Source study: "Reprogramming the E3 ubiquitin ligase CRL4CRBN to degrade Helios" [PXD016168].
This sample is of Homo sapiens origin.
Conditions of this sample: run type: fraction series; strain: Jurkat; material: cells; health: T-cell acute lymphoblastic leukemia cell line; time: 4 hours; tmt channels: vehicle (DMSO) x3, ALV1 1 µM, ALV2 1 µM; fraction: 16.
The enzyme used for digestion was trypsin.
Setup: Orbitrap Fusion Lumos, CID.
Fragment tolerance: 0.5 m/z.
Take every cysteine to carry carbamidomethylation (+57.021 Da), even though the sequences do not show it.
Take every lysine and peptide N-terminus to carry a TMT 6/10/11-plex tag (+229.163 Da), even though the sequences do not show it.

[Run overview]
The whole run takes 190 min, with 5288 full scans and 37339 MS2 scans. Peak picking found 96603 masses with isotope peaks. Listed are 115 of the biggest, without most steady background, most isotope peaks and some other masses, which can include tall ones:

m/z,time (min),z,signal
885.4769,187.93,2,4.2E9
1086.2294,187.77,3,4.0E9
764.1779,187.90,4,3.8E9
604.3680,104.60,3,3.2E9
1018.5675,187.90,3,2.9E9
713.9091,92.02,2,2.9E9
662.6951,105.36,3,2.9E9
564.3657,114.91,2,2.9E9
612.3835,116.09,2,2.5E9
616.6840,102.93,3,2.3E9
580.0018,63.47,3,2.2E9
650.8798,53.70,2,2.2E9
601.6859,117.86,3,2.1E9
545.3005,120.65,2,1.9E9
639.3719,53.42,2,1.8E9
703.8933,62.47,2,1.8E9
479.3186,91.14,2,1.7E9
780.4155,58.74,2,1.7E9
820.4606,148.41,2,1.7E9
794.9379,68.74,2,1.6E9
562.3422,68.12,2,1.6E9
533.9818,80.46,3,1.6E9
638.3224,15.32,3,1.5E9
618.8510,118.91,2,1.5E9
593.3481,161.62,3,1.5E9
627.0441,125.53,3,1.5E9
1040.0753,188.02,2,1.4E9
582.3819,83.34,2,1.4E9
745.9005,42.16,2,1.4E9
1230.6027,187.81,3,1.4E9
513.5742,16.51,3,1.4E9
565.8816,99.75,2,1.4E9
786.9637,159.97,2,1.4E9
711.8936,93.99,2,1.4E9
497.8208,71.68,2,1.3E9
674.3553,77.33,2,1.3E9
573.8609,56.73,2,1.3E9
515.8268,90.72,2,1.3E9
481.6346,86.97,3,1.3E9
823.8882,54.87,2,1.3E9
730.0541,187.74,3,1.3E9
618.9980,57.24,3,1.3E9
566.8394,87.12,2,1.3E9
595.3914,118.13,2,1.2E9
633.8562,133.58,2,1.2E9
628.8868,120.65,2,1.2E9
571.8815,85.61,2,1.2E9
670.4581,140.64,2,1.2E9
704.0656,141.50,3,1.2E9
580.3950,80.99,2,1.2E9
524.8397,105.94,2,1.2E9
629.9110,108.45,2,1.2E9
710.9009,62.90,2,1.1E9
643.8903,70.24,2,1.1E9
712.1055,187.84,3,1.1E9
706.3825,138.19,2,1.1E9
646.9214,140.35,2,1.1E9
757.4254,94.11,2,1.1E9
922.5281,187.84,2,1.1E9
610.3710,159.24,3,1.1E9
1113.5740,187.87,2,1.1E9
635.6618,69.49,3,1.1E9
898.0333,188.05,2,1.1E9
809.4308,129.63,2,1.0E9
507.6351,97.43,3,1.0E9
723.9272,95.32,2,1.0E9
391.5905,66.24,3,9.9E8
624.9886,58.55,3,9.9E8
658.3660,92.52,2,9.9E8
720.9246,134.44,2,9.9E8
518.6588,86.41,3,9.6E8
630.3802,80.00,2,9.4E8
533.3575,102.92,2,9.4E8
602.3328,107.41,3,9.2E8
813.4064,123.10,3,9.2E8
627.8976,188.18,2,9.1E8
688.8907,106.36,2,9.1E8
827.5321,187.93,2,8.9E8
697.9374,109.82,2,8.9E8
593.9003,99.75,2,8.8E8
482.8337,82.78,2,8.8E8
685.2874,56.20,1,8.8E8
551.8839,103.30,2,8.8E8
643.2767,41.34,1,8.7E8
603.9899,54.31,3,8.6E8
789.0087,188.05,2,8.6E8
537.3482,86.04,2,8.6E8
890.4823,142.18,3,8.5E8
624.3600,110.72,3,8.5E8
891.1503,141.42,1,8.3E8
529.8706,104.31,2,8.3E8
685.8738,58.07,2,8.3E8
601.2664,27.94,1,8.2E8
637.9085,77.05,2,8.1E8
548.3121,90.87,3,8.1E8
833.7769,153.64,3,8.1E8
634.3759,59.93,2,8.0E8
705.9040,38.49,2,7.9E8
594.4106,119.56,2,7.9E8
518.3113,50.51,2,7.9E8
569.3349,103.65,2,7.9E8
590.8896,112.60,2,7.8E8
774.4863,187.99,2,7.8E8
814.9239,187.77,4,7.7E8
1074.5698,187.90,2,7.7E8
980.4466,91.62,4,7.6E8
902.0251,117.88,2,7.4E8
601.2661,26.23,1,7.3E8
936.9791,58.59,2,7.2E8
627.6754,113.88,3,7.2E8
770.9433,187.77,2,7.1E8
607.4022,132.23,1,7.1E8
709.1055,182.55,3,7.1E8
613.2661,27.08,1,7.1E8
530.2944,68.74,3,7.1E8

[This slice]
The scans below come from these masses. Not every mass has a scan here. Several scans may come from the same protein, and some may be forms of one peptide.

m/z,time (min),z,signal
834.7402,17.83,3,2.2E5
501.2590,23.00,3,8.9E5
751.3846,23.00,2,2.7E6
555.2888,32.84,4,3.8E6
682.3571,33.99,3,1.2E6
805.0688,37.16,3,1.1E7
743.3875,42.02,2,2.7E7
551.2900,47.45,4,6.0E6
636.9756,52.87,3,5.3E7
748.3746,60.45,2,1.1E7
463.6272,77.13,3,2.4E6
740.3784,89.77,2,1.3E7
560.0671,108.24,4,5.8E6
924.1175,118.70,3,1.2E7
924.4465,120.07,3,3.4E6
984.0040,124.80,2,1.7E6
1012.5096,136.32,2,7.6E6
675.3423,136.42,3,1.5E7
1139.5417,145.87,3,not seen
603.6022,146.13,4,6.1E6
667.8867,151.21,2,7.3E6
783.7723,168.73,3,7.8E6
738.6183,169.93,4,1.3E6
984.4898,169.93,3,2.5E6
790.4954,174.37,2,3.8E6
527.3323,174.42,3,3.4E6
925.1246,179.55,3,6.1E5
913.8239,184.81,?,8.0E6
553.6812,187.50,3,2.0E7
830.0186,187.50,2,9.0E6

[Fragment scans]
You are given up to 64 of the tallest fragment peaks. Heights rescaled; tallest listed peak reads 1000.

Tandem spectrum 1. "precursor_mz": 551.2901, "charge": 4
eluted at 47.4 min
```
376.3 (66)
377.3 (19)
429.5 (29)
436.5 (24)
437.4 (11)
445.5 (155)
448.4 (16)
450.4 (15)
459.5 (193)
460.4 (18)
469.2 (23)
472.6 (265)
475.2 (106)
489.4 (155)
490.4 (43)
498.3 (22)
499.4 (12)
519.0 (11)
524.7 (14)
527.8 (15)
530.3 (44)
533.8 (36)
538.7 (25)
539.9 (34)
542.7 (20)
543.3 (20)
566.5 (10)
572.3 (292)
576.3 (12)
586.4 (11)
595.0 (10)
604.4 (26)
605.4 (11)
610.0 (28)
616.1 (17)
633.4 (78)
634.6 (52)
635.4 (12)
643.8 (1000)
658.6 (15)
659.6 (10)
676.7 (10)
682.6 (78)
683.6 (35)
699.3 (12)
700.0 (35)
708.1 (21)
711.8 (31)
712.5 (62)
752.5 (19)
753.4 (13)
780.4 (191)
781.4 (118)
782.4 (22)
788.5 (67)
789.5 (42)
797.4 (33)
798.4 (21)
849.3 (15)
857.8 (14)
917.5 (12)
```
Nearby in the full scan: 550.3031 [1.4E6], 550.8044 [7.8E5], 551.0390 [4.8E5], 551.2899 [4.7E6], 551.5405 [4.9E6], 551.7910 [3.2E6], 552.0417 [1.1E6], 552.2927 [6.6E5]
Peak annotations: 376.3 [y1]; 489.4 [y2]; 604.4 [y3]; 788.5 [y5]; 530.3 [y7^2]; 643.8 [y9^2]; 711.8 [y10^2]; 475.2 [y10^3]; 633.4 [b4]; 780.4 [b5]; 459.5 [b6^2]; 572.3 [b8^2]; 472.6 [b10^3]; 377.3 [y1 iso1]; 490.4 [y2 iso1]; 605.4 [y3 iso1]; 781.4 [b5 iso1]; 789.5 [y5 iso1]
Peptide: MSQGFHPERDPSDLK
Posterior probability: 99%

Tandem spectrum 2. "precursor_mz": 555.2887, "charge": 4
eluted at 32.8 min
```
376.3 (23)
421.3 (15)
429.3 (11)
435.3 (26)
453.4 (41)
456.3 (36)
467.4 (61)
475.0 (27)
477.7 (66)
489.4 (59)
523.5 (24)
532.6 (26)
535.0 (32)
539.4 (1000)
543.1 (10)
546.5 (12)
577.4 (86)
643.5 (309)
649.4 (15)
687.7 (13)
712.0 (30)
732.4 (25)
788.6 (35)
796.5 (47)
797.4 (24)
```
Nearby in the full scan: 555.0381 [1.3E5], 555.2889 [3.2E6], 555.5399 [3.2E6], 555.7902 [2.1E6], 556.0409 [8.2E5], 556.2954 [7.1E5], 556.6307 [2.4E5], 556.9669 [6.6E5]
Relative to scan 1, the neutral mass is about 15.99 Da heavier. Shared peaks include that scan's y1, y2, y5, y9^2 and y10^2. Moved by the same mass, divided by the ion's charge: scan 1's b4 to 649.4, b5 to 796.5, b6^2 to 467.4.
Peak annotations: 376.3 [y1]; 489.4 [y2]; 788.6 [y5]; 643.5 [y9^2]; 712.0 [y10^2]; 649.4 [b4]; 796.5 [b5]; 467.4 [b6^2]; 577.4 [b13^3]; 797.4 [b5 iso1]
Peptide: M(+15.99)SQGFHPERDPSDLK
Posterior probability: 99%

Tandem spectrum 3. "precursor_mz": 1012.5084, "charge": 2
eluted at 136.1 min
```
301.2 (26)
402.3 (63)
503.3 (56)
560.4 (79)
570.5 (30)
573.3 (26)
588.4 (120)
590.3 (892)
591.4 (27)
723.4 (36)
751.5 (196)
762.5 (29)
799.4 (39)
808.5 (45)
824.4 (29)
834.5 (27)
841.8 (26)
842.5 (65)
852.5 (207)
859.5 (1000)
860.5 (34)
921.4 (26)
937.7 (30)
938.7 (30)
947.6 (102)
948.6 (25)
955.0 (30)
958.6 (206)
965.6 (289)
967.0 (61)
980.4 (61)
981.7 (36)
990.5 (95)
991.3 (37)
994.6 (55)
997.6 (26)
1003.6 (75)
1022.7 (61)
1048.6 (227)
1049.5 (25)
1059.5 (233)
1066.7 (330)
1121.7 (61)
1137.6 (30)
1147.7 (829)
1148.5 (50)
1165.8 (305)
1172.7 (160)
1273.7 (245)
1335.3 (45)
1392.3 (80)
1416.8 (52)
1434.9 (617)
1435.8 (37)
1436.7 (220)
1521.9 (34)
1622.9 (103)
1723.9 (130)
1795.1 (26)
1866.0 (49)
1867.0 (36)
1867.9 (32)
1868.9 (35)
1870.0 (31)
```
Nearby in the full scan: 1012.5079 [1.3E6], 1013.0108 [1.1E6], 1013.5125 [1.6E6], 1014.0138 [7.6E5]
Peak annotations: 503.3 [y4]; 590.3 [y5]; 762.5 [y7]; 859.5 [y8]; 958.6 [y9]; 1059.5 [y10]; 1172.7 [y11]; 1273.7 [y12]; 1436.7 [y13]; 1622.9 [y14]; 1723.9 [y15]; 301.2 [b1]; 402.3 [b2]; 588.4 [b3]; 751.5 [b4]; 852.5 [b5]; 965.6 [b6]; 1066.7 [b7]; 1165.8 [b8]; 1434.9 [b11]; 1521.9 [b12]; 573.3 [y5-NH3]; 842.5 [y8-NH3]; 570.5 [b3-H2O]; 834.5 [b5-H2O]; 947.6 [b6-H2O]; 1048.6 [b7-H2O]; 1147.7 [b8-H2O]; 1416.8 [b11-H2O]; 560.4 [a3]; 723.4 [a4]; 937.7 [a6]; 1003.6 [parent-H2O^2]; 591.4 [y5 iso1]; 860.5 [y8 iso1]; 1049.5 [b7-H2O iso1]; 1148.5 [b8-H2O iso1]; 1435.8 [b11 iso1]
Peptide: ATWYTLTVPGDSPCAR
Posterior probability: 99%

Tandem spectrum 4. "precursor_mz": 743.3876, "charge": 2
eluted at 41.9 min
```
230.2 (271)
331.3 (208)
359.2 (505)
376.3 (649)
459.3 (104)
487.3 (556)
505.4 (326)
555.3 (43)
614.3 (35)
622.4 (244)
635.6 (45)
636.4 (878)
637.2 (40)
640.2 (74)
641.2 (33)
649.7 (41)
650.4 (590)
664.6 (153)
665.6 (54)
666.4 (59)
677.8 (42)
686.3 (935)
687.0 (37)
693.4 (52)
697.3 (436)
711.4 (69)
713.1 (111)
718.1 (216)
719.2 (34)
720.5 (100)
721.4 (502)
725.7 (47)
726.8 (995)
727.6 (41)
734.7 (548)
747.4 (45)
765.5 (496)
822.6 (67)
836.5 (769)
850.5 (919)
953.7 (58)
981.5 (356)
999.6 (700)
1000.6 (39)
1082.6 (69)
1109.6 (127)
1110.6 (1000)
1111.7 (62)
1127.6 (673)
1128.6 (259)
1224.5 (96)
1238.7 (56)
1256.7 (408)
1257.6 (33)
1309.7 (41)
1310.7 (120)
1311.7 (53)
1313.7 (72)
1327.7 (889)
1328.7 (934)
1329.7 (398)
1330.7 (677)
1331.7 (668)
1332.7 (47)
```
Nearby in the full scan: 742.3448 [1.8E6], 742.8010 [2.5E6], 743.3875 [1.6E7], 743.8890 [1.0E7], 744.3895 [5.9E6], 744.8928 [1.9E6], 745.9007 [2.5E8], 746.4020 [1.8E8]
Peak annotations: 376.3 [y1]; 505.4 [y2]; 636.4 [y3]; 765.5 [y4]; 836.5 [y5]; 999.6 [y6]; 1127.6 [y7]; 359.2 [b1]; 487.3 [b2]; 650.4 [b3]; 721.4 [b4]; 850.5 [b5]; 981.5 [b6]; 1110.6 [b7]; 747.4 [y4-H2O]; 1109.6 [y7-H2O]; 555.3 [y7-H2O^2]; 331.3 [a1]; 459.3 [a2]; 622.4 [a3]; 693.4 [a4]; 822.6 [a5]; 1082.6 [a7]; 734.7 [parent-H2O^2]; 1000.6 [y6 iso1]; 1111.7 [b7 iso1]; 1128.6 [y7 iso1]
Peptide: EQYAEMEK
Posterior probability: 99%

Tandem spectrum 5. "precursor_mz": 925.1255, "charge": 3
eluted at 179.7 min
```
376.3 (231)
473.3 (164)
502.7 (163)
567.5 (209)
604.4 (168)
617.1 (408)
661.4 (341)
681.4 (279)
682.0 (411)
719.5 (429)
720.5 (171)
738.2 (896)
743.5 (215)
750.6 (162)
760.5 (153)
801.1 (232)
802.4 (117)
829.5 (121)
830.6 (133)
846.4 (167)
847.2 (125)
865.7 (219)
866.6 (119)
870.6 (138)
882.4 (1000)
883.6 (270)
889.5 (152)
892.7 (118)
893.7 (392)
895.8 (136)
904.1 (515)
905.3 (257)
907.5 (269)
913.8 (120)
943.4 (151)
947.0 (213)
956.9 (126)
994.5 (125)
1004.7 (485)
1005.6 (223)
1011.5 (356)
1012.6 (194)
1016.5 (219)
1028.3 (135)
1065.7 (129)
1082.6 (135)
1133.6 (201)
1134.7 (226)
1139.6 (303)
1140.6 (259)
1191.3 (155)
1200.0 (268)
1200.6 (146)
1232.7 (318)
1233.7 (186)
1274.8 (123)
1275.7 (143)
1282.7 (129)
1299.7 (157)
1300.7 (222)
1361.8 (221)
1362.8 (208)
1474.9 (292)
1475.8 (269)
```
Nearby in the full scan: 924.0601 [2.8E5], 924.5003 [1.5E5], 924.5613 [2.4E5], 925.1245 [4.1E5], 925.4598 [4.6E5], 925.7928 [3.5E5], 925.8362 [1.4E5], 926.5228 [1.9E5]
Peak annotations: 376.3 [y1]; 604.4 [y3]; 719.5 [y4]; 882.4 [y5]; 1011.5 [y6]; 1082.6 [y7]; 1139.6 [y8]; 1299.7 [y9]; 661.4 [b4]; 1004.7 [b7]; 1133.6 [b8]; 1232.7 [b9]; 617.1 [b9^2]; 1361.8 [b10]; 681.4 [b10^2]; 1474.9 [b11]; 738.2 [b11^2]; 1028.3 [b16^2]; 994.5 [y6-NH3]; 720.5 [y4 iso1]; 883.6 [y5 iso1]; 1005.6 [b7 iso1]; 1012.6 [y6 iso1]; 1140.6 [y8 iso1]; 1233.7 [b9 iso1]; 1362.8 [b10 iso1]; 1475.8 [b11 iso1]
Peptide: SIACPFVEVEICGAEYDNNK
Posterior probability: 99%

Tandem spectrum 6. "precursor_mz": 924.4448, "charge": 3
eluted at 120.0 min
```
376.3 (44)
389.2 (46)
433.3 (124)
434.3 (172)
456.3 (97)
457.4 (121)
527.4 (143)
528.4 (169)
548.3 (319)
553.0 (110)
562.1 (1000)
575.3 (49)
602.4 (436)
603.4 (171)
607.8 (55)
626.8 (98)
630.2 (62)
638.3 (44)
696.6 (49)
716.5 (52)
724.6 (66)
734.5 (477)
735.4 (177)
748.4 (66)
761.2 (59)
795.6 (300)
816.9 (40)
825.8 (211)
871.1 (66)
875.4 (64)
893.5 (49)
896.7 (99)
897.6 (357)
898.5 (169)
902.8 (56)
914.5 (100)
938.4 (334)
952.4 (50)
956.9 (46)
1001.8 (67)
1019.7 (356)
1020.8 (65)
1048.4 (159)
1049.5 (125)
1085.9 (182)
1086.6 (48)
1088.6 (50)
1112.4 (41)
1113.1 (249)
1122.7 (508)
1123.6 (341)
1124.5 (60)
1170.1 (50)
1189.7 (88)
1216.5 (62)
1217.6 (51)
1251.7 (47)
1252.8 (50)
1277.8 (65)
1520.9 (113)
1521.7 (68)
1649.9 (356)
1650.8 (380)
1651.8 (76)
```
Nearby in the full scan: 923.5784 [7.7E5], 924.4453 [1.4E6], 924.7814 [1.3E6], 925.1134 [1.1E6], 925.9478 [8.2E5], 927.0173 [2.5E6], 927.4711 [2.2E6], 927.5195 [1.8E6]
Peak annotations: 376.3 [y1]; 433.3 [y2]; 548.3 [y3]; 734.5 [y4]; 897.6 [y5]; 1122.7 [y8]; 562.1 [y8^2]; 1251.7 [y9]; 626.8 [y9^2]; 748.4 [y11^2]; 1085.9 [y18^2]; 434.3 [b2]; 602.4 [b4]; 914.5 [b7]; 1088.6 [b9]; 1189.7 [b10]; 696.6 [b12^2]; 1520.9 [b13]; 761.2 [b13^2]; 1649.9 [b14]; 825.8 [b14^2]; 938.4 [b17^2]; 1019.7 [b18^2]; 716.5 [y4-H2O]; 896.7 [b7-H2O]; 893.5 [b16-H2O^2]; 603.4 [b4 iso1]; 735.4 [y4 iso1]; 898.5 [y5 iso1]; 1123.6 [y8 iso1]; 1521.7 [b13 iso1]; 1650.8 [b14 iso1]
Peptide: GFPAPSQSSTSDEEPGAYWN(+0.98)GK
Posterior probability: 99%

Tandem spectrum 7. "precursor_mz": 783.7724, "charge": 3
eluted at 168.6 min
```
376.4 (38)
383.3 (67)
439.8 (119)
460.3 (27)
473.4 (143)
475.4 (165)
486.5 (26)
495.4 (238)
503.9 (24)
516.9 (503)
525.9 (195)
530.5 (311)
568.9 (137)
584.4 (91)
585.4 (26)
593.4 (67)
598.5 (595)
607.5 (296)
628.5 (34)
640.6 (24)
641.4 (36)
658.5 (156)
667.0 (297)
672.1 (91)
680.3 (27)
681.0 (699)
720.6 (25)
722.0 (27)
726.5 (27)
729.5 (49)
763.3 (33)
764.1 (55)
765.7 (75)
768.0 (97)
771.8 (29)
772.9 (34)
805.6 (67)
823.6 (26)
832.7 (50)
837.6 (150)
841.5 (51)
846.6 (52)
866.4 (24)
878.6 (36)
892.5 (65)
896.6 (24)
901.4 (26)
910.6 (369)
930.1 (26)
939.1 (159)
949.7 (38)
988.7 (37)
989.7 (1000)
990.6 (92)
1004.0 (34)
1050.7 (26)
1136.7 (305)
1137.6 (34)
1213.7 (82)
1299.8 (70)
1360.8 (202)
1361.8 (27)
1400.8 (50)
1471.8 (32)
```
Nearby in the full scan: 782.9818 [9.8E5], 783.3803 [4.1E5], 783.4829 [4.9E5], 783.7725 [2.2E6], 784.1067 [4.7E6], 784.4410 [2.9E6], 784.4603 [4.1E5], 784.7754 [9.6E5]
Peak annotations: 376.4 [y1]; 473.4 [y2]; 530.5 [y3]; 658.5 [y4]; 805.6 [y5]; 892.5 [y6]; 989.7 [y7]; 495.4 [y7^2]; 1136.7 [y8]; 568.9 [y8^2]; 1299.8 [y9]; 1400.8 [y10]; 1471.8 [y11]; 628.5 [b4]; 765.7 [b5]; 383.3 [b5^2]; 878.6 [b6]; 439.8 [b6^2]; 949.7 [b7]; 475.4 [b7^2]; 1050.7 [b8]; 525.9 [b8^2]; 1213.7 [b9]; 607.5 [b9^2]; 1360.8 [b10]; 681.0 [b10^2]; 729.5 [b11^2]; 772.9 [b12^2]; 846.6 [b13^2]; 910.6 [b14^2]; 939.1 [b15^2]; 516.9 [b8-H2O^2]; 598.5 [b9-H2O^2]; 672.1 [b10-H2O^2]; 720.6 [b11-H2O^2]; 764.1 [b12-H2O^2]; 837.6 [b13-H2O^2]; 930.1 [b15-H2O^2]; 990.6 [y7 iso1]; 1137.6 [y8 iso1]; 1361.8 [b10 iso1]
Peptide: IPTSHLATYFPSFQGPK
Posterior probability: 99%

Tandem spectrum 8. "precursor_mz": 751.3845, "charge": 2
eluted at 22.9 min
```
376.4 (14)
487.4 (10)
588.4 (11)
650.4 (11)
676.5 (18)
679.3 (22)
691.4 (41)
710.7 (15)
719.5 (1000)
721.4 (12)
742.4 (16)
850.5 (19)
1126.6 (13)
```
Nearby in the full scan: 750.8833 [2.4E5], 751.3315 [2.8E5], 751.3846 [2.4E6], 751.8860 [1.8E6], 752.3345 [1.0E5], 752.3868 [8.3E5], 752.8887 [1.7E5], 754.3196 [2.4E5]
Compared with scan 4, this peptide measures about 15.99 Da heavier. The peaks in common include scan 4's b3, b5 and y1.
Peak annotations: 376.4 [y1]; 650.4 [b3]; 850.5 [b5]
Peptide: EQYAEM(+15.99)EK
Posterior probability: 90%

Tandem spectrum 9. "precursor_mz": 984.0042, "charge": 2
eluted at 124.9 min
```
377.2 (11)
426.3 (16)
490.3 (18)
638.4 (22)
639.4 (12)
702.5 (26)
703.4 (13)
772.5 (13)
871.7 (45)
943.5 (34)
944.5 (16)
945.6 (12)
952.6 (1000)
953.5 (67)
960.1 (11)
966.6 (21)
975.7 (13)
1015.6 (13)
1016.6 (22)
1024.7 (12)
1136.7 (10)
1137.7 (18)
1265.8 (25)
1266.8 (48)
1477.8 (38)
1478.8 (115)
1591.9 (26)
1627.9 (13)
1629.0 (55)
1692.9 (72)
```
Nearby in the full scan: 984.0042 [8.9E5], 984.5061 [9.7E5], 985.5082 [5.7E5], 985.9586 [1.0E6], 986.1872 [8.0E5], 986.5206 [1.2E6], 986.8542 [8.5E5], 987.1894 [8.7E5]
Peak annotations: 952.6 [y8]; 1265.8 [y11]; 1477.8 [y13]; 490.3 [b2]; 702.5 [b4]; 1015.6 [b7]; 703.4 [b4 iso1]; 953.5 [y8 iso1]
Peptide: M(+15.99)IPDELAPTYSLDTR
Posterior probability: 90%

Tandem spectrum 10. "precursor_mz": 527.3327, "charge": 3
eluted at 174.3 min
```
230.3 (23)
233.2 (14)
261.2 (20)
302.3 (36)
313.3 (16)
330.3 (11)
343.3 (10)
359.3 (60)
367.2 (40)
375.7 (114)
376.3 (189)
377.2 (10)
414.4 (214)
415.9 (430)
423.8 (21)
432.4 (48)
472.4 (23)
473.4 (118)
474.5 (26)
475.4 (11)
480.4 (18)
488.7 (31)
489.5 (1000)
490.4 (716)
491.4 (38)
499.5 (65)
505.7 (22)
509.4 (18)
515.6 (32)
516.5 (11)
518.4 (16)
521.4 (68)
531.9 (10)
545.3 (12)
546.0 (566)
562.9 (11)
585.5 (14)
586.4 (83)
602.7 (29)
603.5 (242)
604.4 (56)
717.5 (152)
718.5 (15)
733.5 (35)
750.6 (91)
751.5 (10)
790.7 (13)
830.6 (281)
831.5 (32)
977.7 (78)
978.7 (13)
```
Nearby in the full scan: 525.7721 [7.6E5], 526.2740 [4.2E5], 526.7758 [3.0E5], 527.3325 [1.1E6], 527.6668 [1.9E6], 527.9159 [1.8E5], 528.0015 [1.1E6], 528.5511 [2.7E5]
Peak annotations: 376.3 [y1]; 490.4 [y2]; 603.5 [y3]; 302.3 [y3^2]; 750.6 [y4]; 375.7 [y4^2]; 432.4 [y5^2]; 604.4 [b4]; 717.5 [b5]; 830.6 [b6]; 415.9 [b6^2]; 977.7 [b7]; 546.0 [b8^2]; 472.4 [y2-H2O]; 473.4 [y2-NH3]; 733.5 [y4-NH3]; 586.4 [b4-H2O or y3-NH3]; 521.4 [parent-H2O^3]; 377.2 [y1 iso1]; 474.5 [y2-NH3 iso1]; 491.4 [y2 iso1]; 718.5 [b5 iso1]; 751.5 [y4 iso1]; 831.5 [b6 iso1]; 978.7 [b7 iso1]
Peptide: STSVILFLNK
Posterior probability: 99%

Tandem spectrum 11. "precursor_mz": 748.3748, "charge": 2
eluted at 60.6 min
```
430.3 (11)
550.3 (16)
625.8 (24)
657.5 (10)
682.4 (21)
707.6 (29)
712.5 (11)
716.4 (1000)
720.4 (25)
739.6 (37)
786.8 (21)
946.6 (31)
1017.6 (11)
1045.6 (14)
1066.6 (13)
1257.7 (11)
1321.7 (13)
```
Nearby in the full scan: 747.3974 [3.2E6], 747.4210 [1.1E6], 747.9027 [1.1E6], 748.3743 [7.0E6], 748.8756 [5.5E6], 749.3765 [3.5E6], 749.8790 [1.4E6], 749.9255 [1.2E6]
Peak annotations: 550.3 [y4]; 430.3 [b2]; 946.6 [b6]; 1045.6 [b7]; 1321.7 [b9]; 739.6 [parent-H2O^2]
Peptide: SISNWEVM(+15.99)ER
Posterior probability: 90%

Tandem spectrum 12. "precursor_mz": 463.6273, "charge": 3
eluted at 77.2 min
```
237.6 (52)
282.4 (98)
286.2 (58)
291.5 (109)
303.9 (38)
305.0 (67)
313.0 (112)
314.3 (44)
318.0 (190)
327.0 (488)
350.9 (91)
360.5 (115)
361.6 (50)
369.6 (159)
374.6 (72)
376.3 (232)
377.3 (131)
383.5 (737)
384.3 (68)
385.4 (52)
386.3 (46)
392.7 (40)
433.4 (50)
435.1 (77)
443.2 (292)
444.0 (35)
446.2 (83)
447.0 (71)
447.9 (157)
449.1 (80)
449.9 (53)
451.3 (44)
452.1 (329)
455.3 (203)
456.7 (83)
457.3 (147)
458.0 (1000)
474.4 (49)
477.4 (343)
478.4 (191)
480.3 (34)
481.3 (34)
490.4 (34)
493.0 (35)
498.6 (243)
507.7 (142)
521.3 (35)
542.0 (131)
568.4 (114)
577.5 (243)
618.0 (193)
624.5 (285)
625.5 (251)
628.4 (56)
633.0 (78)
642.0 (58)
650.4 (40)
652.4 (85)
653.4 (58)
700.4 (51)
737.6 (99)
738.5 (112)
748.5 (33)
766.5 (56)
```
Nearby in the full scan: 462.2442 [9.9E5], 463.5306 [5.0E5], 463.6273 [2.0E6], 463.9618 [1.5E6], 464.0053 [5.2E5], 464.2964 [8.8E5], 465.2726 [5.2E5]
Peak annotations: 376.3 [y1]; 477.4 [y2]; 624.5 [y3]; 313.0 [y3^2]; 737.6 [y4]; 369.6 [y4^2]; 455.3 [y6^2]; 480.3 [b2]; 291.5 [b3^2]; 652.4 [b4]; 327.0 [b4^2]; 383.5 [b5^2]; 456.7 [b6^2]; 507.7 [b7^2]; 447.9 [b6-H2O^2]; 458.0 [parent-H2O^3]
Peptide: LHTALFTK
Posterior probability: 98%

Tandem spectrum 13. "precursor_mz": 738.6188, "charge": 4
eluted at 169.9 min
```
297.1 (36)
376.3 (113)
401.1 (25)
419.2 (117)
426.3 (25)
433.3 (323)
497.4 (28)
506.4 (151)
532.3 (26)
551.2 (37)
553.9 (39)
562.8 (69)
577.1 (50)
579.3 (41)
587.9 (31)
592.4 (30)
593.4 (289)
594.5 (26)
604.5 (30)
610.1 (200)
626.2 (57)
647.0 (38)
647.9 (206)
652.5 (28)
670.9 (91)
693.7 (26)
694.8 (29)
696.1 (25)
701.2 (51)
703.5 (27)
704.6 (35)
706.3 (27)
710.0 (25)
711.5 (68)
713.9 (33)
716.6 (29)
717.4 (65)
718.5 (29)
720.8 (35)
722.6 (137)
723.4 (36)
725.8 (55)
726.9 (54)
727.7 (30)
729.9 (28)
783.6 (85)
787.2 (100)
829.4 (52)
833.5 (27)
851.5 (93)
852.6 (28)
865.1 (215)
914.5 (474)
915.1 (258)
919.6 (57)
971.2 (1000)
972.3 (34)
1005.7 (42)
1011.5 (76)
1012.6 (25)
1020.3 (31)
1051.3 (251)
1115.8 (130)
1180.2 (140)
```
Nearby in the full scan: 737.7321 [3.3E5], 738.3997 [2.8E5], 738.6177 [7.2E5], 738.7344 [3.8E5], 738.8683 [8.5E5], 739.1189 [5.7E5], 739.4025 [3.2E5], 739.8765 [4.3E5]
Peak annotations: 376.3 [y1]; 433.3 [y2]; 593.4 [y3]; 722.6 [y4]; 851.5 [y5]; 1011.5 [y6]; 506.4 [y6^2]; 562.8 [y7^2]; 587.9 [b9^2]; 652.5 [b10^2]; 783.6 [b12^2]; 865.1 [b13^2]; 914.5 [b14^2]; 971.2 [b15^2]; 1051.3 [b16^2]; 1115.8 [b17^2]; 1180.2 [b18^2]; 833.5 [y5-H2O]; 594.5 [y3 iso1]; 723.4 [y4 iso1]; 852.6 [y5 iso1]; 1012.6 [y6 iso1]
Peptide: VVHQPGPVMEFDYVICEECGK
Posterior probability: 99%

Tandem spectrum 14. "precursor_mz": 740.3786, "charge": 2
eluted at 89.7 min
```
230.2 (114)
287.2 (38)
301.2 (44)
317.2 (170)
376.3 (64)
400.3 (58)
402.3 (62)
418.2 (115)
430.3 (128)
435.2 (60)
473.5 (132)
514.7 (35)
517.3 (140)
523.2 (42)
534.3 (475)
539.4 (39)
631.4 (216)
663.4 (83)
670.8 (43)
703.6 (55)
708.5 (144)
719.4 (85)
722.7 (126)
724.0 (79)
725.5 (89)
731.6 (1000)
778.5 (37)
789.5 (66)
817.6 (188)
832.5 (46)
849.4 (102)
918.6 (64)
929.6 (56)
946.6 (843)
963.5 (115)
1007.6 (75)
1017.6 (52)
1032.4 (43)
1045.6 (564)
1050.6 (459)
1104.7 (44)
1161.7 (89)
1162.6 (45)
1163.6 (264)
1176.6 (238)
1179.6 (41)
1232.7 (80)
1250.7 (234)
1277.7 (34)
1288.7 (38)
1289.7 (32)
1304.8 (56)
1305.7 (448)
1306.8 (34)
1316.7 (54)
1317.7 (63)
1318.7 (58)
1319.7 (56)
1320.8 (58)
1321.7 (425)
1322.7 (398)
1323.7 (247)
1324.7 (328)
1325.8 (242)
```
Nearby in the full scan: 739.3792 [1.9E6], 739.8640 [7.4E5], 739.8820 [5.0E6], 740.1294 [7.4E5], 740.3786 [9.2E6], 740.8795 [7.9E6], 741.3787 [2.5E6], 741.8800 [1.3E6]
Compared with scan 11, this peptide measures about 15.99 Da lighter. Recurring here: that scan's b2, b6 and b7. Shifted by that mass: that scan's b9 to 1305.7, y4 to 534.3.
Peak annotations: 435.2 [y3]; 534.3 [y4]; 663.4 [y5]; 849.4 [y6]; 963.5 [y7]; 1050.6 [y8]; 1163.6 [y9]; 317.2 [b1]; 430.3 [b2]; 631.4 [b4]; 817.6 [b5]; 946.6 [b6]; 1045.6 [b7]; 1176.6 [b8]; 1305.7 [b9]; 287.2 [y2-NH3]; 418.2 [y3-NH3]; 832.5 [y6-NH3]; 473.5 [y7-H2O^2]; 929.6 [b6-NH3]; 1288.7 [b9-NH3]; 402.3 [a2]; 789.5 [a5]; 918.6 [a6]; 1017.6 [a7]; 1277.7 [a9]; 517.3 [b3 or y4-NH3]; 731.6 [parent-H2O^2]; 1289.7 [b9-NH3 iso1]; 1306.8 [b9 iso1]
Peptide: SISNWEVMER
Posterior probability: 99%

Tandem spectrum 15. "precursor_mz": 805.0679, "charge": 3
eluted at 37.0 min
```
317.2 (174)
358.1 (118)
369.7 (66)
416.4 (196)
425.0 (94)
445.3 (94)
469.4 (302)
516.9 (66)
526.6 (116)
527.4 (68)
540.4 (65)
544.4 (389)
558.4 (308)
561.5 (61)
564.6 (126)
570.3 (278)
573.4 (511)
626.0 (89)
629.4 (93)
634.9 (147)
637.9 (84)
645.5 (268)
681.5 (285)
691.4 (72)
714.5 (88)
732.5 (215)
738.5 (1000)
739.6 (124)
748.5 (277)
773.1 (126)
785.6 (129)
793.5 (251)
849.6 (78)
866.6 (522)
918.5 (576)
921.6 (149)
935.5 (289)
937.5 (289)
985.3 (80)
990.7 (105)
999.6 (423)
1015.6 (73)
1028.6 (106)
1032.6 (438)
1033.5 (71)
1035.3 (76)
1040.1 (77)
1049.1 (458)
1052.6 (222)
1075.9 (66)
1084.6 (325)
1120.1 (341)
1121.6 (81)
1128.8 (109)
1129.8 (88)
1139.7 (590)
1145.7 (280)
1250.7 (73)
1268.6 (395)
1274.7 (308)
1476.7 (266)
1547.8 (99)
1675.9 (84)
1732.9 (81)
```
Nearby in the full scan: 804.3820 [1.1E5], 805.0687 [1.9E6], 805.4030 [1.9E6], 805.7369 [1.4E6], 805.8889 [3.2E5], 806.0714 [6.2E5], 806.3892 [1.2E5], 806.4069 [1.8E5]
Peak annotations: 317.2 [y3]; 416.4 [y4]; 544.4 [y5]; 738.5 [y7]; 369.7 [y7^2]; 866.6 [y8]; 937.5 [y9]; 469.4 [y9^2]; 1052.6 [y10]; 1139.7 [y11]; 570.3 [y11^2]; 1268.6 [y12]; 634.9 [y12^2]; 691.4 [y13^2]; 748.5 [y14^2]; 985.3 [y19^2]; 1028.6 [y20^2]; 445.3 [b2]; 558.4 [b3]; 645.5 [b4]; 732.5 [b5]; 918.5 [b7]; 1032.6 [b8]; 516.9 [b8^2]; 1145.7 [b9]; 573.4 [b9^2]; 1274.7 [b10]; 637.9 [b10^2]; 1476.7 [b12]; 1547.8 [b13]; 1675.9 [b14]; 1732.9 [b15]; 935.5 [b16^2]; 999.6 [b17^2]; 1049.1 [b18^2]; 1084.6 [b19^2]; 1120.1 [b20^2]; 849.6 [y8-NH3]; 1250.7 [y12-H2O]; 626.0 [y12-H2O^2]; 540.4 [b3-H2O]; 714.5 [b5-H2O]; 785.6 [b6-H2O]; 1015.6 [b8-NH3]; 990.7 [b17-H2O^2]; 1040.1 [b18-H2O^2]; 1075.9 [b19-H2O^2]; 681.5 [y6 or b11^2]; 739.6 [y7 iso1]; 1033.5 [b8 iso1]
Peptide: QSLSSADNLESDAQGHQVAAR
Posterior probability: 99%

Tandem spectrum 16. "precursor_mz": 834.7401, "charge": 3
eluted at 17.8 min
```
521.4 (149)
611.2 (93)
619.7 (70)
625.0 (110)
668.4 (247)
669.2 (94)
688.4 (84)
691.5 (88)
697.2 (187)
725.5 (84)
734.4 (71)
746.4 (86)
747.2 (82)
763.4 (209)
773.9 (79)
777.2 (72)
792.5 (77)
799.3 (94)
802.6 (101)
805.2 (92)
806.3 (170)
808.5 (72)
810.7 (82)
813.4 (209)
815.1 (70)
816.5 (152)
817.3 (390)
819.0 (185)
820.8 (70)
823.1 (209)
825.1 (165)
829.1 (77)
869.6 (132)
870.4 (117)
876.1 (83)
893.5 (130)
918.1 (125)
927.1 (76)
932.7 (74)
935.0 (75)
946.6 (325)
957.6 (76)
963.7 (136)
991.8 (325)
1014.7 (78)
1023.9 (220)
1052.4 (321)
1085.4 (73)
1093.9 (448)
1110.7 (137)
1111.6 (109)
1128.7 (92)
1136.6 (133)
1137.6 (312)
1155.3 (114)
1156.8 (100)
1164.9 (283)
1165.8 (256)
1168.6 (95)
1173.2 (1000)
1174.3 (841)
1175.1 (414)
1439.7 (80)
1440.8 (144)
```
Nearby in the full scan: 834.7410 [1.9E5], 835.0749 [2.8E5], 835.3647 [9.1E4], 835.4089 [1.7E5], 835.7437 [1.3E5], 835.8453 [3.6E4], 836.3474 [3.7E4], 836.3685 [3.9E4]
Peak annotations: 611.2 [y7]; 668.4 [y8]; 725.5 [y9]; 869.6 [y11]; 1110.7 [y14]; 1439.7 [y19]; 991.8 [y26^2]; 1093.9 [y28^2]; 521.4 [b3]; 893.5 [b9]; 625.0 [b13^2]; 697.2 [b15^2]; 773.9 [b17^2]; 817.3 [b18^2]; 918.1 [b21^2]; 946.6 [b22^2]; 1023.9 [b24^2]; 1052.4 [b25^2]; 1164.9 [b28^2]; 825.1 [y21-H2O^2]; 1014.7 [b24-H2O^2]; 829.1 [parent-H2O^3]; 1111.6 [y14 iso1]
Peptide: SGFGGSGGGR(+14.02)GGASGPGSGSGGPGGPAGR
Posterior probability: 85%

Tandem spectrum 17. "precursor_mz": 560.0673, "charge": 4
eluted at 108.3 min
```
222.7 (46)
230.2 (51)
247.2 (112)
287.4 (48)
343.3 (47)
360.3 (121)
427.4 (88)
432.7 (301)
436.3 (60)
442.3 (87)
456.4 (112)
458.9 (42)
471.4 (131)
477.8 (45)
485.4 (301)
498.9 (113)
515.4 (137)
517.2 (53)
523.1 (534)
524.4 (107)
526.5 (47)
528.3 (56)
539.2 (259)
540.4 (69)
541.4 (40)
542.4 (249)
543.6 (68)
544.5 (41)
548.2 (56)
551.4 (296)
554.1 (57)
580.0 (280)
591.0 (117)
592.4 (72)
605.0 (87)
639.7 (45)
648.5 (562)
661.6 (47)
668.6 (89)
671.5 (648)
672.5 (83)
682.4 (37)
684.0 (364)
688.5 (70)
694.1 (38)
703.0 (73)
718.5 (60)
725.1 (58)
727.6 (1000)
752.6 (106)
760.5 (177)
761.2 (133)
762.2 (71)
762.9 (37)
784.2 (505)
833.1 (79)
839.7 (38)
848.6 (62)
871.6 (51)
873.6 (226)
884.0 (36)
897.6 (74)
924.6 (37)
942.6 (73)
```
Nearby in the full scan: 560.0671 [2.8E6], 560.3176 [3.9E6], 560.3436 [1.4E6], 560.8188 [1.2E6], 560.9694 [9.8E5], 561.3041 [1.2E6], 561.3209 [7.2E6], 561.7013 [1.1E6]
Peak annotations: 515.4 [y8^2]; 580.0 [y9^2]; 648.5 [y10^2]; 432.7 [y10^3]; 684.0 [y11^2]; 456.4 [y11^3]; 727.6 [y12^2]; 485.4 [y12^3]; 784.2 [y13^2]; 523.1 [y13^3]; 848.6 [y14^2]; 884.0 [y15^2]; 343.3 [b1]; 471.4 [b2]; 542.4 [b3]; 671.5 [b4]; 871.6 [b6]; 942.6 [b7]; 605.0 [b9^2]; 661.6 [b10^2]; 833.1 [b13^2]; 897.6 [b14^2]; 524.4 [b3-H2O]; 924.6 [b7-H2O]; 672.5 [b4 iso1]
Peptide: IQAEISAHELTLEELRR
Posterior probability: 99%

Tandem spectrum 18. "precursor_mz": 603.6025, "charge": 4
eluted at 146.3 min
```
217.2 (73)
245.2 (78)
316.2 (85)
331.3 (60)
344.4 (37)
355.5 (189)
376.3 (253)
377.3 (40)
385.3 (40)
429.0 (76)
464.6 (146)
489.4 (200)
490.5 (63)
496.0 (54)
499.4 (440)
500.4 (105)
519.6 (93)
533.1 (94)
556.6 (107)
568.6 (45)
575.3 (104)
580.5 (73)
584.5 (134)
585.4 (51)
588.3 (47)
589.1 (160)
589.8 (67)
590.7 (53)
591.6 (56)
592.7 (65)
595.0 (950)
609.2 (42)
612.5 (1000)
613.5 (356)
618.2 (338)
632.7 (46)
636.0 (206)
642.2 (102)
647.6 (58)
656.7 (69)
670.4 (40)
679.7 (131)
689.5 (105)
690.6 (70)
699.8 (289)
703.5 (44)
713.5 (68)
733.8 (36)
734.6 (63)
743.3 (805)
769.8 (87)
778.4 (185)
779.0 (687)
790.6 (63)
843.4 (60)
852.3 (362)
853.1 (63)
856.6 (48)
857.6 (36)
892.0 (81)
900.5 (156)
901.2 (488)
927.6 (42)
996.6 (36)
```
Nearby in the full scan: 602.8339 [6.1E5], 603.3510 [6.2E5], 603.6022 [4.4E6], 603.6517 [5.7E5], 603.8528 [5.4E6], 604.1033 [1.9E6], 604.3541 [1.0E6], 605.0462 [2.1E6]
Peak annotations: 376.3 [y1]; 489.4 [y2]; 689.5 [y4]; 790.6 [y5]; 533.1 [y7^2]; 699.8 [y10^2]; 778.4 [y12^2]; 519.6 [y12^3]; 852.3 [y13^2]; 900.5 [y14^2]; 331.3 [b1]; 499.4 [b3]; 612.5 [b4]; 355.5 [b5^2]; 856.6 [b6]; 575.3 [b14^3]; 679.7 [b17^3]; 996.6 [b8-H2O]; 464.6 [y6^2 or b7^2]; 584.5 [y3-H2O or a4]; 618.2 [y9^2 or b10^2]; 743.3 [y11^2 or b12^2]; 377.3 [y1 iso1]; 490.5 [y2 iso1]; 500.4 [b3 iso1]; 613.5 [b4 iso1]
Peptide: TPAIPFASYGLHHTSLLK
Posterior probability: 99%

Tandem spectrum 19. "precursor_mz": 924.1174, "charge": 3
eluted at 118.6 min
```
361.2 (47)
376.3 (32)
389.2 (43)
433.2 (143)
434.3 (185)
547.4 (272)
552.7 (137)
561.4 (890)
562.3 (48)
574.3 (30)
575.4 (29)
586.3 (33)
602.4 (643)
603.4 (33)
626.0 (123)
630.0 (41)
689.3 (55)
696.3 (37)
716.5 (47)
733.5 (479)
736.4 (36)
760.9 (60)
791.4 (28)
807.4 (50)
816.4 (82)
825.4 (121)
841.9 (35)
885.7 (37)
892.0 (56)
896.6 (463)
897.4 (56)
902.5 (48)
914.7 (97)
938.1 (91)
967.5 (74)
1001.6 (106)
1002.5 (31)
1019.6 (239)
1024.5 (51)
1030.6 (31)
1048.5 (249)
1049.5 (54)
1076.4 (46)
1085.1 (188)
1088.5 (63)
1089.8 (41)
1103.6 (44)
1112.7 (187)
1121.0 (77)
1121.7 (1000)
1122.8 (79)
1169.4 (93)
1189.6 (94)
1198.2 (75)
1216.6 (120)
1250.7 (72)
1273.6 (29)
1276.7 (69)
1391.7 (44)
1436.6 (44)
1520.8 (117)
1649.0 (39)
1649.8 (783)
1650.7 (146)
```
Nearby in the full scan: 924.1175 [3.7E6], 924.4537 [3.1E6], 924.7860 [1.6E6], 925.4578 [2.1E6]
Compared with scan 6, the neutral mass is about 0.98 Da lighter. The peaks in common include that scan's b13, b13^2, b14, b14^2, b17^2, b18^2, y1 and y2.
Peak annotations: 376.3 [y1]; 433.2 [y2]; 547.4 [y3]; 733.5 [y4]; 896.6 [y5]; 967.5 [y6]; 1024.5 [y7]; 1121.7 [y8]; 561.4 [y8^2]; 1250.7 [y9]; 626.0 [y9^2]; 791.4 [y12^2]; 841.9 [y13^2]; 885.7 [y14^2]; 1085.1 [y18^2]; 434.3 [b2]; 602.4 [b4]; 914.7 [b7]; 1001.6 [b8]; 1088.5 [b9]; 1189.6 [b10]; 1276.7 [b11]; 1391.7 [b12]; 1520.8 [b13]; 760.9 [b13^2]; 1649.8 [b14]; 825.4 [b14^2]; 902.5 [b16^2]; 938.1 [b17^2]; 1019.6 [b18^2]; 1112.7 [b19^2]; 1198.2 [b21^2]; 716.5 [y4-NH3]; 630.0 [b11-H2O^2]; 816.4 [b14-H2O^2]; 1169.4 [y20^2 or b20^2]; 603.4 [b4 iso1]; 897.4 [y5 iso1]; 1002.5 [b8 iso1]; 1122.8 [y8 iso1]; 1650.7 [b14 iso1]
Peptide: GFPAPSQSSTSDEEPGAYWNGK
Posterior probability: 99%

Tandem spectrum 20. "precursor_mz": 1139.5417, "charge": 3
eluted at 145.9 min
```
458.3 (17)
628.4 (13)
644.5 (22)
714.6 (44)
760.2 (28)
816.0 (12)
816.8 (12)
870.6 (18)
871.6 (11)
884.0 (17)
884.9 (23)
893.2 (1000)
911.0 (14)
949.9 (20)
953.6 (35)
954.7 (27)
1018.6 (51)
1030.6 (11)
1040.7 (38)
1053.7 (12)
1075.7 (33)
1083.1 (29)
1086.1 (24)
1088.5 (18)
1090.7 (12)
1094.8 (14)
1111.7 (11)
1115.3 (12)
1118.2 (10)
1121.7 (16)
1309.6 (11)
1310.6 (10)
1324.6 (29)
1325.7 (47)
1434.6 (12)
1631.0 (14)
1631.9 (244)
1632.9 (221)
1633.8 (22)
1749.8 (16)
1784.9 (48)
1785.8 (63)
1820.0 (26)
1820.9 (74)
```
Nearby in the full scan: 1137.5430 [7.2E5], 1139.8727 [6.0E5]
Peak annotations: 1784.9 [y17]; 893.2 [y17^2]; 644.5 [b9^2]; 1631.9 [b12]; 1632.9 [b12 iso1]; 1785.8 [y17 iso1]
Peptide: VLGELECQECAIPPGVDENSQTNGIADDR isolated at M+1
Posterior probability: 85%

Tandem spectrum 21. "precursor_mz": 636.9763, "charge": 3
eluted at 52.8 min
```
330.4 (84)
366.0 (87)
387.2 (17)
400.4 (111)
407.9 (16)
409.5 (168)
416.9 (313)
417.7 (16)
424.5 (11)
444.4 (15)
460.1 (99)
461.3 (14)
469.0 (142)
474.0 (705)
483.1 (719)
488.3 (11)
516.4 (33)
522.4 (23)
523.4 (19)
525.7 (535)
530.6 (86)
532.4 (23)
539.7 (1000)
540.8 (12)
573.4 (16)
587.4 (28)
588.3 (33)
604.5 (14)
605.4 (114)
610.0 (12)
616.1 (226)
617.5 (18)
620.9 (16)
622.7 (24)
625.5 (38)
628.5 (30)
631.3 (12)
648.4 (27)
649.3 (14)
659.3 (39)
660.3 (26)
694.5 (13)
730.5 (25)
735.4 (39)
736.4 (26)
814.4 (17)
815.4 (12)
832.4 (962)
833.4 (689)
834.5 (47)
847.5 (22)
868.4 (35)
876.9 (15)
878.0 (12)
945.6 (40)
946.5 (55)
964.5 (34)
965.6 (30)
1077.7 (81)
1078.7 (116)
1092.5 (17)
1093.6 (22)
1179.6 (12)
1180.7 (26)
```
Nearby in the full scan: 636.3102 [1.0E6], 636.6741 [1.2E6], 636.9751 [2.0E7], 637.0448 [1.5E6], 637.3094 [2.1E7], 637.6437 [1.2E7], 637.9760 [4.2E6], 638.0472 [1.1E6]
Peak annotations: 648.4 [y5]; 735.4 [y6]; 832.4 [y7]; 416.9 [y7^2]; 945.6 [y8]; 1179.6 [y10]; 522.4 [b2]; 659.3 [b3]; 330.4 [b3^2]; 730.5 [b4]; 366.0 [b4^2]; 409.5 [b5^2]; 964.5 [b6]; 483.1 [b6^2]; 1077.7 [b7]; 539.7 [b7^2]; 400.4 [b5-H2O^2]; 946.5 [b6-H2O]; 530.6 [b7-H2O^2]; 649.3 [y5 iso1]
Peptide: YEHASFIPSCTPDR
Posterior probability: 99%

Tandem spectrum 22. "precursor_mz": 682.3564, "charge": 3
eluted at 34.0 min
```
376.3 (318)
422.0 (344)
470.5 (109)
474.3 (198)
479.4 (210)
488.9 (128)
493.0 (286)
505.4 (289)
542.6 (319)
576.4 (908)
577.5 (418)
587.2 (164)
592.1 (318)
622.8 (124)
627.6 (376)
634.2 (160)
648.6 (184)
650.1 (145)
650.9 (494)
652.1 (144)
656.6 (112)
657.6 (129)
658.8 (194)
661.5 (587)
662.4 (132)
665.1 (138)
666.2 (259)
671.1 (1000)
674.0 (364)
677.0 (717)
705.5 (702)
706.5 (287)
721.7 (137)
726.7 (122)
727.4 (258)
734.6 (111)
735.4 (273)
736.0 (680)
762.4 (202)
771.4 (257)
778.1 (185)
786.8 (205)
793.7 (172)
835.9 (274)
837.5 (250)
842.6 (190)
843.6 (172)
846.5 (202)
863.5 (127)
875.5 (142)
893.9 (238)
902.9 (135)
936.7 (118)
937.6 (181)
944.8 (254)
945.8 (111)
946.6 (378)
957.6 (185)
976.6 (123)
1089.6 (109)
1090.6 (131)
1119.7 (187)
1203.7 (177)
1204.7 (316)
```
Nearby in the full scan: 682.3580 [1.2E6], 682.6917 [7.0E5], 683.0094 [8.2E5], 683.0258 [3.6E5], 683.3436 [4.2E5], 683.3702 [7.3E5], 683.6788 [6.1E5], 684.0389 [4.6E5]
Peak annotations: 376.3 [y1]; 505.4 [y2]; 576.4 [y3]; 705.5 [y4]; 842.6 [y5]; 422.0 [y5^2]; 786.8 [y12^2]; 474.3 [b2]; 762.4 [b5]; 875.5 [b6]; 976.6 [b7]; 488.9 [b7^2]; 1089.6 [b8]; 1203.7 [b9]; 671.1 [b10^2]; 735.4 [b11^2]; 577.5 [y3 iso1]; 706.5 [y4 iso1]
Peptide: EDSNSLTLNHEAEK
Posterior probability: 99%

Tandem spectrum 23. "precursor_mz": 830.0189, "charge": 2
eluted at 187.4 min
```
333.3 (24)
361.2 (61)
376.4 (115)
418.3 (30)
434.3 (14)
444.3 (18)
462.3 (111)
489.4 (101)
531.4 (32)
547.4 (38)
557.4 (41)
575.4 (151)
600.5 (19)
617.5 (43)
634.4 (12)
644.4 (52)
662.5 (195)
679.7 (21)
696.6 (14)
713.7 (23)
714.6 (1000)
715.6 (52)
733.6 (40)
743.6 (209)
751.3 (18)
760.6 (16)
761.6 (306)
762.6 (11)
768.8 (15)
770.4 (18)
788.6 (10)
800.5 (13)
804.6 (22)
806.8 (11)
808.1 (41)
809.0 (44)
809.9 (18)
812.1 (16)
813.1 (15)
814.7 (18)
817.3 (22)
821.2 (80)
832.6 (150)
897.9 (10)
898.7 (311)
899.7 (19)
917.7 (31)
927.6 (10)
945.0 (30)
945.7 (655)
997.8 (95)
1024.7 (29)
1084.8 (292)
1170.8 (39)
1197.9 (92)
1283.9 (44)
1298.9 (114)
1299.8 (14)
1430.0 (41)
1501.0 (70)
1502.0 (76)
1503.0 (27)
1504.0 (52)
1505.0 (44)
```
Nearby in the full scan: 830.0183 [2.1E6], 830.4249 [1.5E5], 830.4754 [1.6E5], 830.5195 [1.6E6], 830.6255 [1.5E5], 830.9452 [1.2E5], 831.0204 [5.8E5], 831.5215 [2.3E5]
Peak annotations: 376.4 [y1]; 489.4 [y2]; 617.5 [y3]; 714.6 [y4]; 898.7 [y6]; 997.8 [y7]; 1084.8 [y8]; 1197.9 [y9]; 1298.9 [y10]; 361.2 [b1]; 462.3 [b2]; 575.4 [b3]; 662.5 [b4]; 761.6 [b5]; 832.6 [b6]; 945.7 [b7]; 1170.8 [b9]; 1283.9 [b10]; 696.6 [y4-H2O]; 444.3 [b2-H2O]; 557.4 [b3-H2O]; 644.4 [b4-H2O]; 743.6 [b5-H2O]; 927.6 [b7-H2O]; 1024.7 [b8-H2O]; 333.3 [a1]; 434.3 [a2]; 547.4 [a3]; 733.6 [a5]; 804.6 [a6]; 917.7 [a7]; 821.2 [parent-H2O^2]; 715.6 [y4 iso1]; 762.6 [b5 iso1]; 899.7 [y6 iso1]; 1299.8 [y10 iso1]
Peptide: MTISVALPQLK
Posterior probability: 99%

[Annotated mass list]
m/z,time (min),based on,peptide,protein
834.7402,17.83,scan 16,SGFGGSGGGR(+14.02)GGASGPGSGSGGPGGPAGR,CNOT11
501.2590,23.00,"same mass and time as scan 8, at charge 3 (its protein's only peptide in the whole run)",EQYAEM(+15.99)EK,BLOC1S5 (rests on one peptide)
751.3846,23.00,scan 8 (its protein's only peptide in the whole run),EQYAEM(+15.99)EK,BLOC1S5 (rests on one peptide)
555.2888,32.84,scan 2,M(+15.99)SQGFHPERDPSDLK,EIF4G3
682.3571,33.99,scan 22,EDSNSLTLNHEAEK,RABEPK
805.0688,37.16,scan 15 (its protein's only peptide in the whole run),QSLSSADNLESDAQGHQVAAR,ARFGEF2 (rests on one peptide)
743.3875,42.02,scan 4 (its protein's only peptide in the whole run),EQYAEMEK,BLOC1S5 (rests on one peptide)
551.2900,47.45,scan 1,MSQGFHPERDPSDLK,EIF4G3
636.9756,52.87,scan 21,YEHASFIPSCTPDR,RABEPK
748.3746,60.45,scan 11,SISNWEVM(+15.99)ER,AKAP17A
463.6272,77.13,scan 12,LHTALFTK,PREX1
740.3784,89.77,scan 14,SISNWEVMER,AKAP17A
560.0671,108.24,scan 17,IQAEISAHELTLEELRR,UTRN
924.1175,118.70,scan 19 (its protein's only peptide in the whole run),GFPAPSQSSTSDEEPGAYWNGK,CGN (rests on one peptide)
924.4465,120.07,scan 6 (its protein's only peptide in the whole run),GFPAPSQSSTSDEEPGAYWN(+0.98)GK,CGN (rests on one peptide)
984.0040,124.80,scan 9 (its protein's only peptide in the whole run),M(+15.99)IPDELAPTYSLDTR,EML2 (rests on one peptide)
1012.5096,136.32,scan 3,ATWYTLTVPGDSPCAR,RABEPK
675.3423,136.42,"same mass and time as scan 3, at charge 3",ATWYTLTVPGDSPCAR,RABEPK
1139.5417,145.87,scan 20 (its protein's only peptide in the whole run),VLGELECQECAIPPGVDENSQTNGIADDR isolated at M+1,ARFGEF2 (rests on one peptide)
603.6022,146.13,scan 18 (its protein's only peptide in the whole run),TPAIPFASYGLHHTSLLK,SMPD4 (rests on one peptide)
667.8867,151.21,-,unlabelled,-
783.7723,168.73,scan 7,IPTSHLATYFPSFQGPK,GNA15
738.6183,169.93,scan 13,VVHQPGPVMEFDYVICEECGK,XPA
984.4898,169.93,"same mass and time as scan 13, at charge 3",VVHQPGPVMEFDYVICEECGK,XPA
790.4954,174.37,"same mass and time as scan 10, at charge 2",STSVILFLNK,GNA15
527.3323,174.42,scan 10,STSVILFLNK,GNA15
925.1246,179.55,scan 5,SIACPFVEVEICGAEYDNNK,PLCG2
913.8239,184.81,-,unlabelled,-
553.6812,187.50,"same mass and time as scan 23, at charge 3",MTISVALPQLK,AKAP17A
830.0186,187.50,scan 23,MTISVALPQLK,AKAP17A

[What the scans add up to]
- Scans 3, 21 and 22: 3 peptides of Rab9 effector protein with kelch motifs (RABEPK, Q7Z6M1). These scans cover residues 16-31, 87-100 and 312-325 of its 372 residues.
- Scans 7 and 10: 2 peptides of Guanine nucleotide-binding protein subunit alpha-15 (GNA15, P30679). These scans cover residues 269-278 and 286-302 of its 374 residues.
- Scans 11, 14 and 23: 2 peptides of A-kinase anchor protein 17A (AKAP17A, Q02040). These scans cover residues 30-40 and 45-54 of its 695 residues.
- Scans 15 and 20: 2 peptides of Brefeldin A-inhibited guanine nucleotide-exchange protein 2 (ARFGEF2, Q9Y6D5). These scans cover residues 316-365 of its 1785 residues.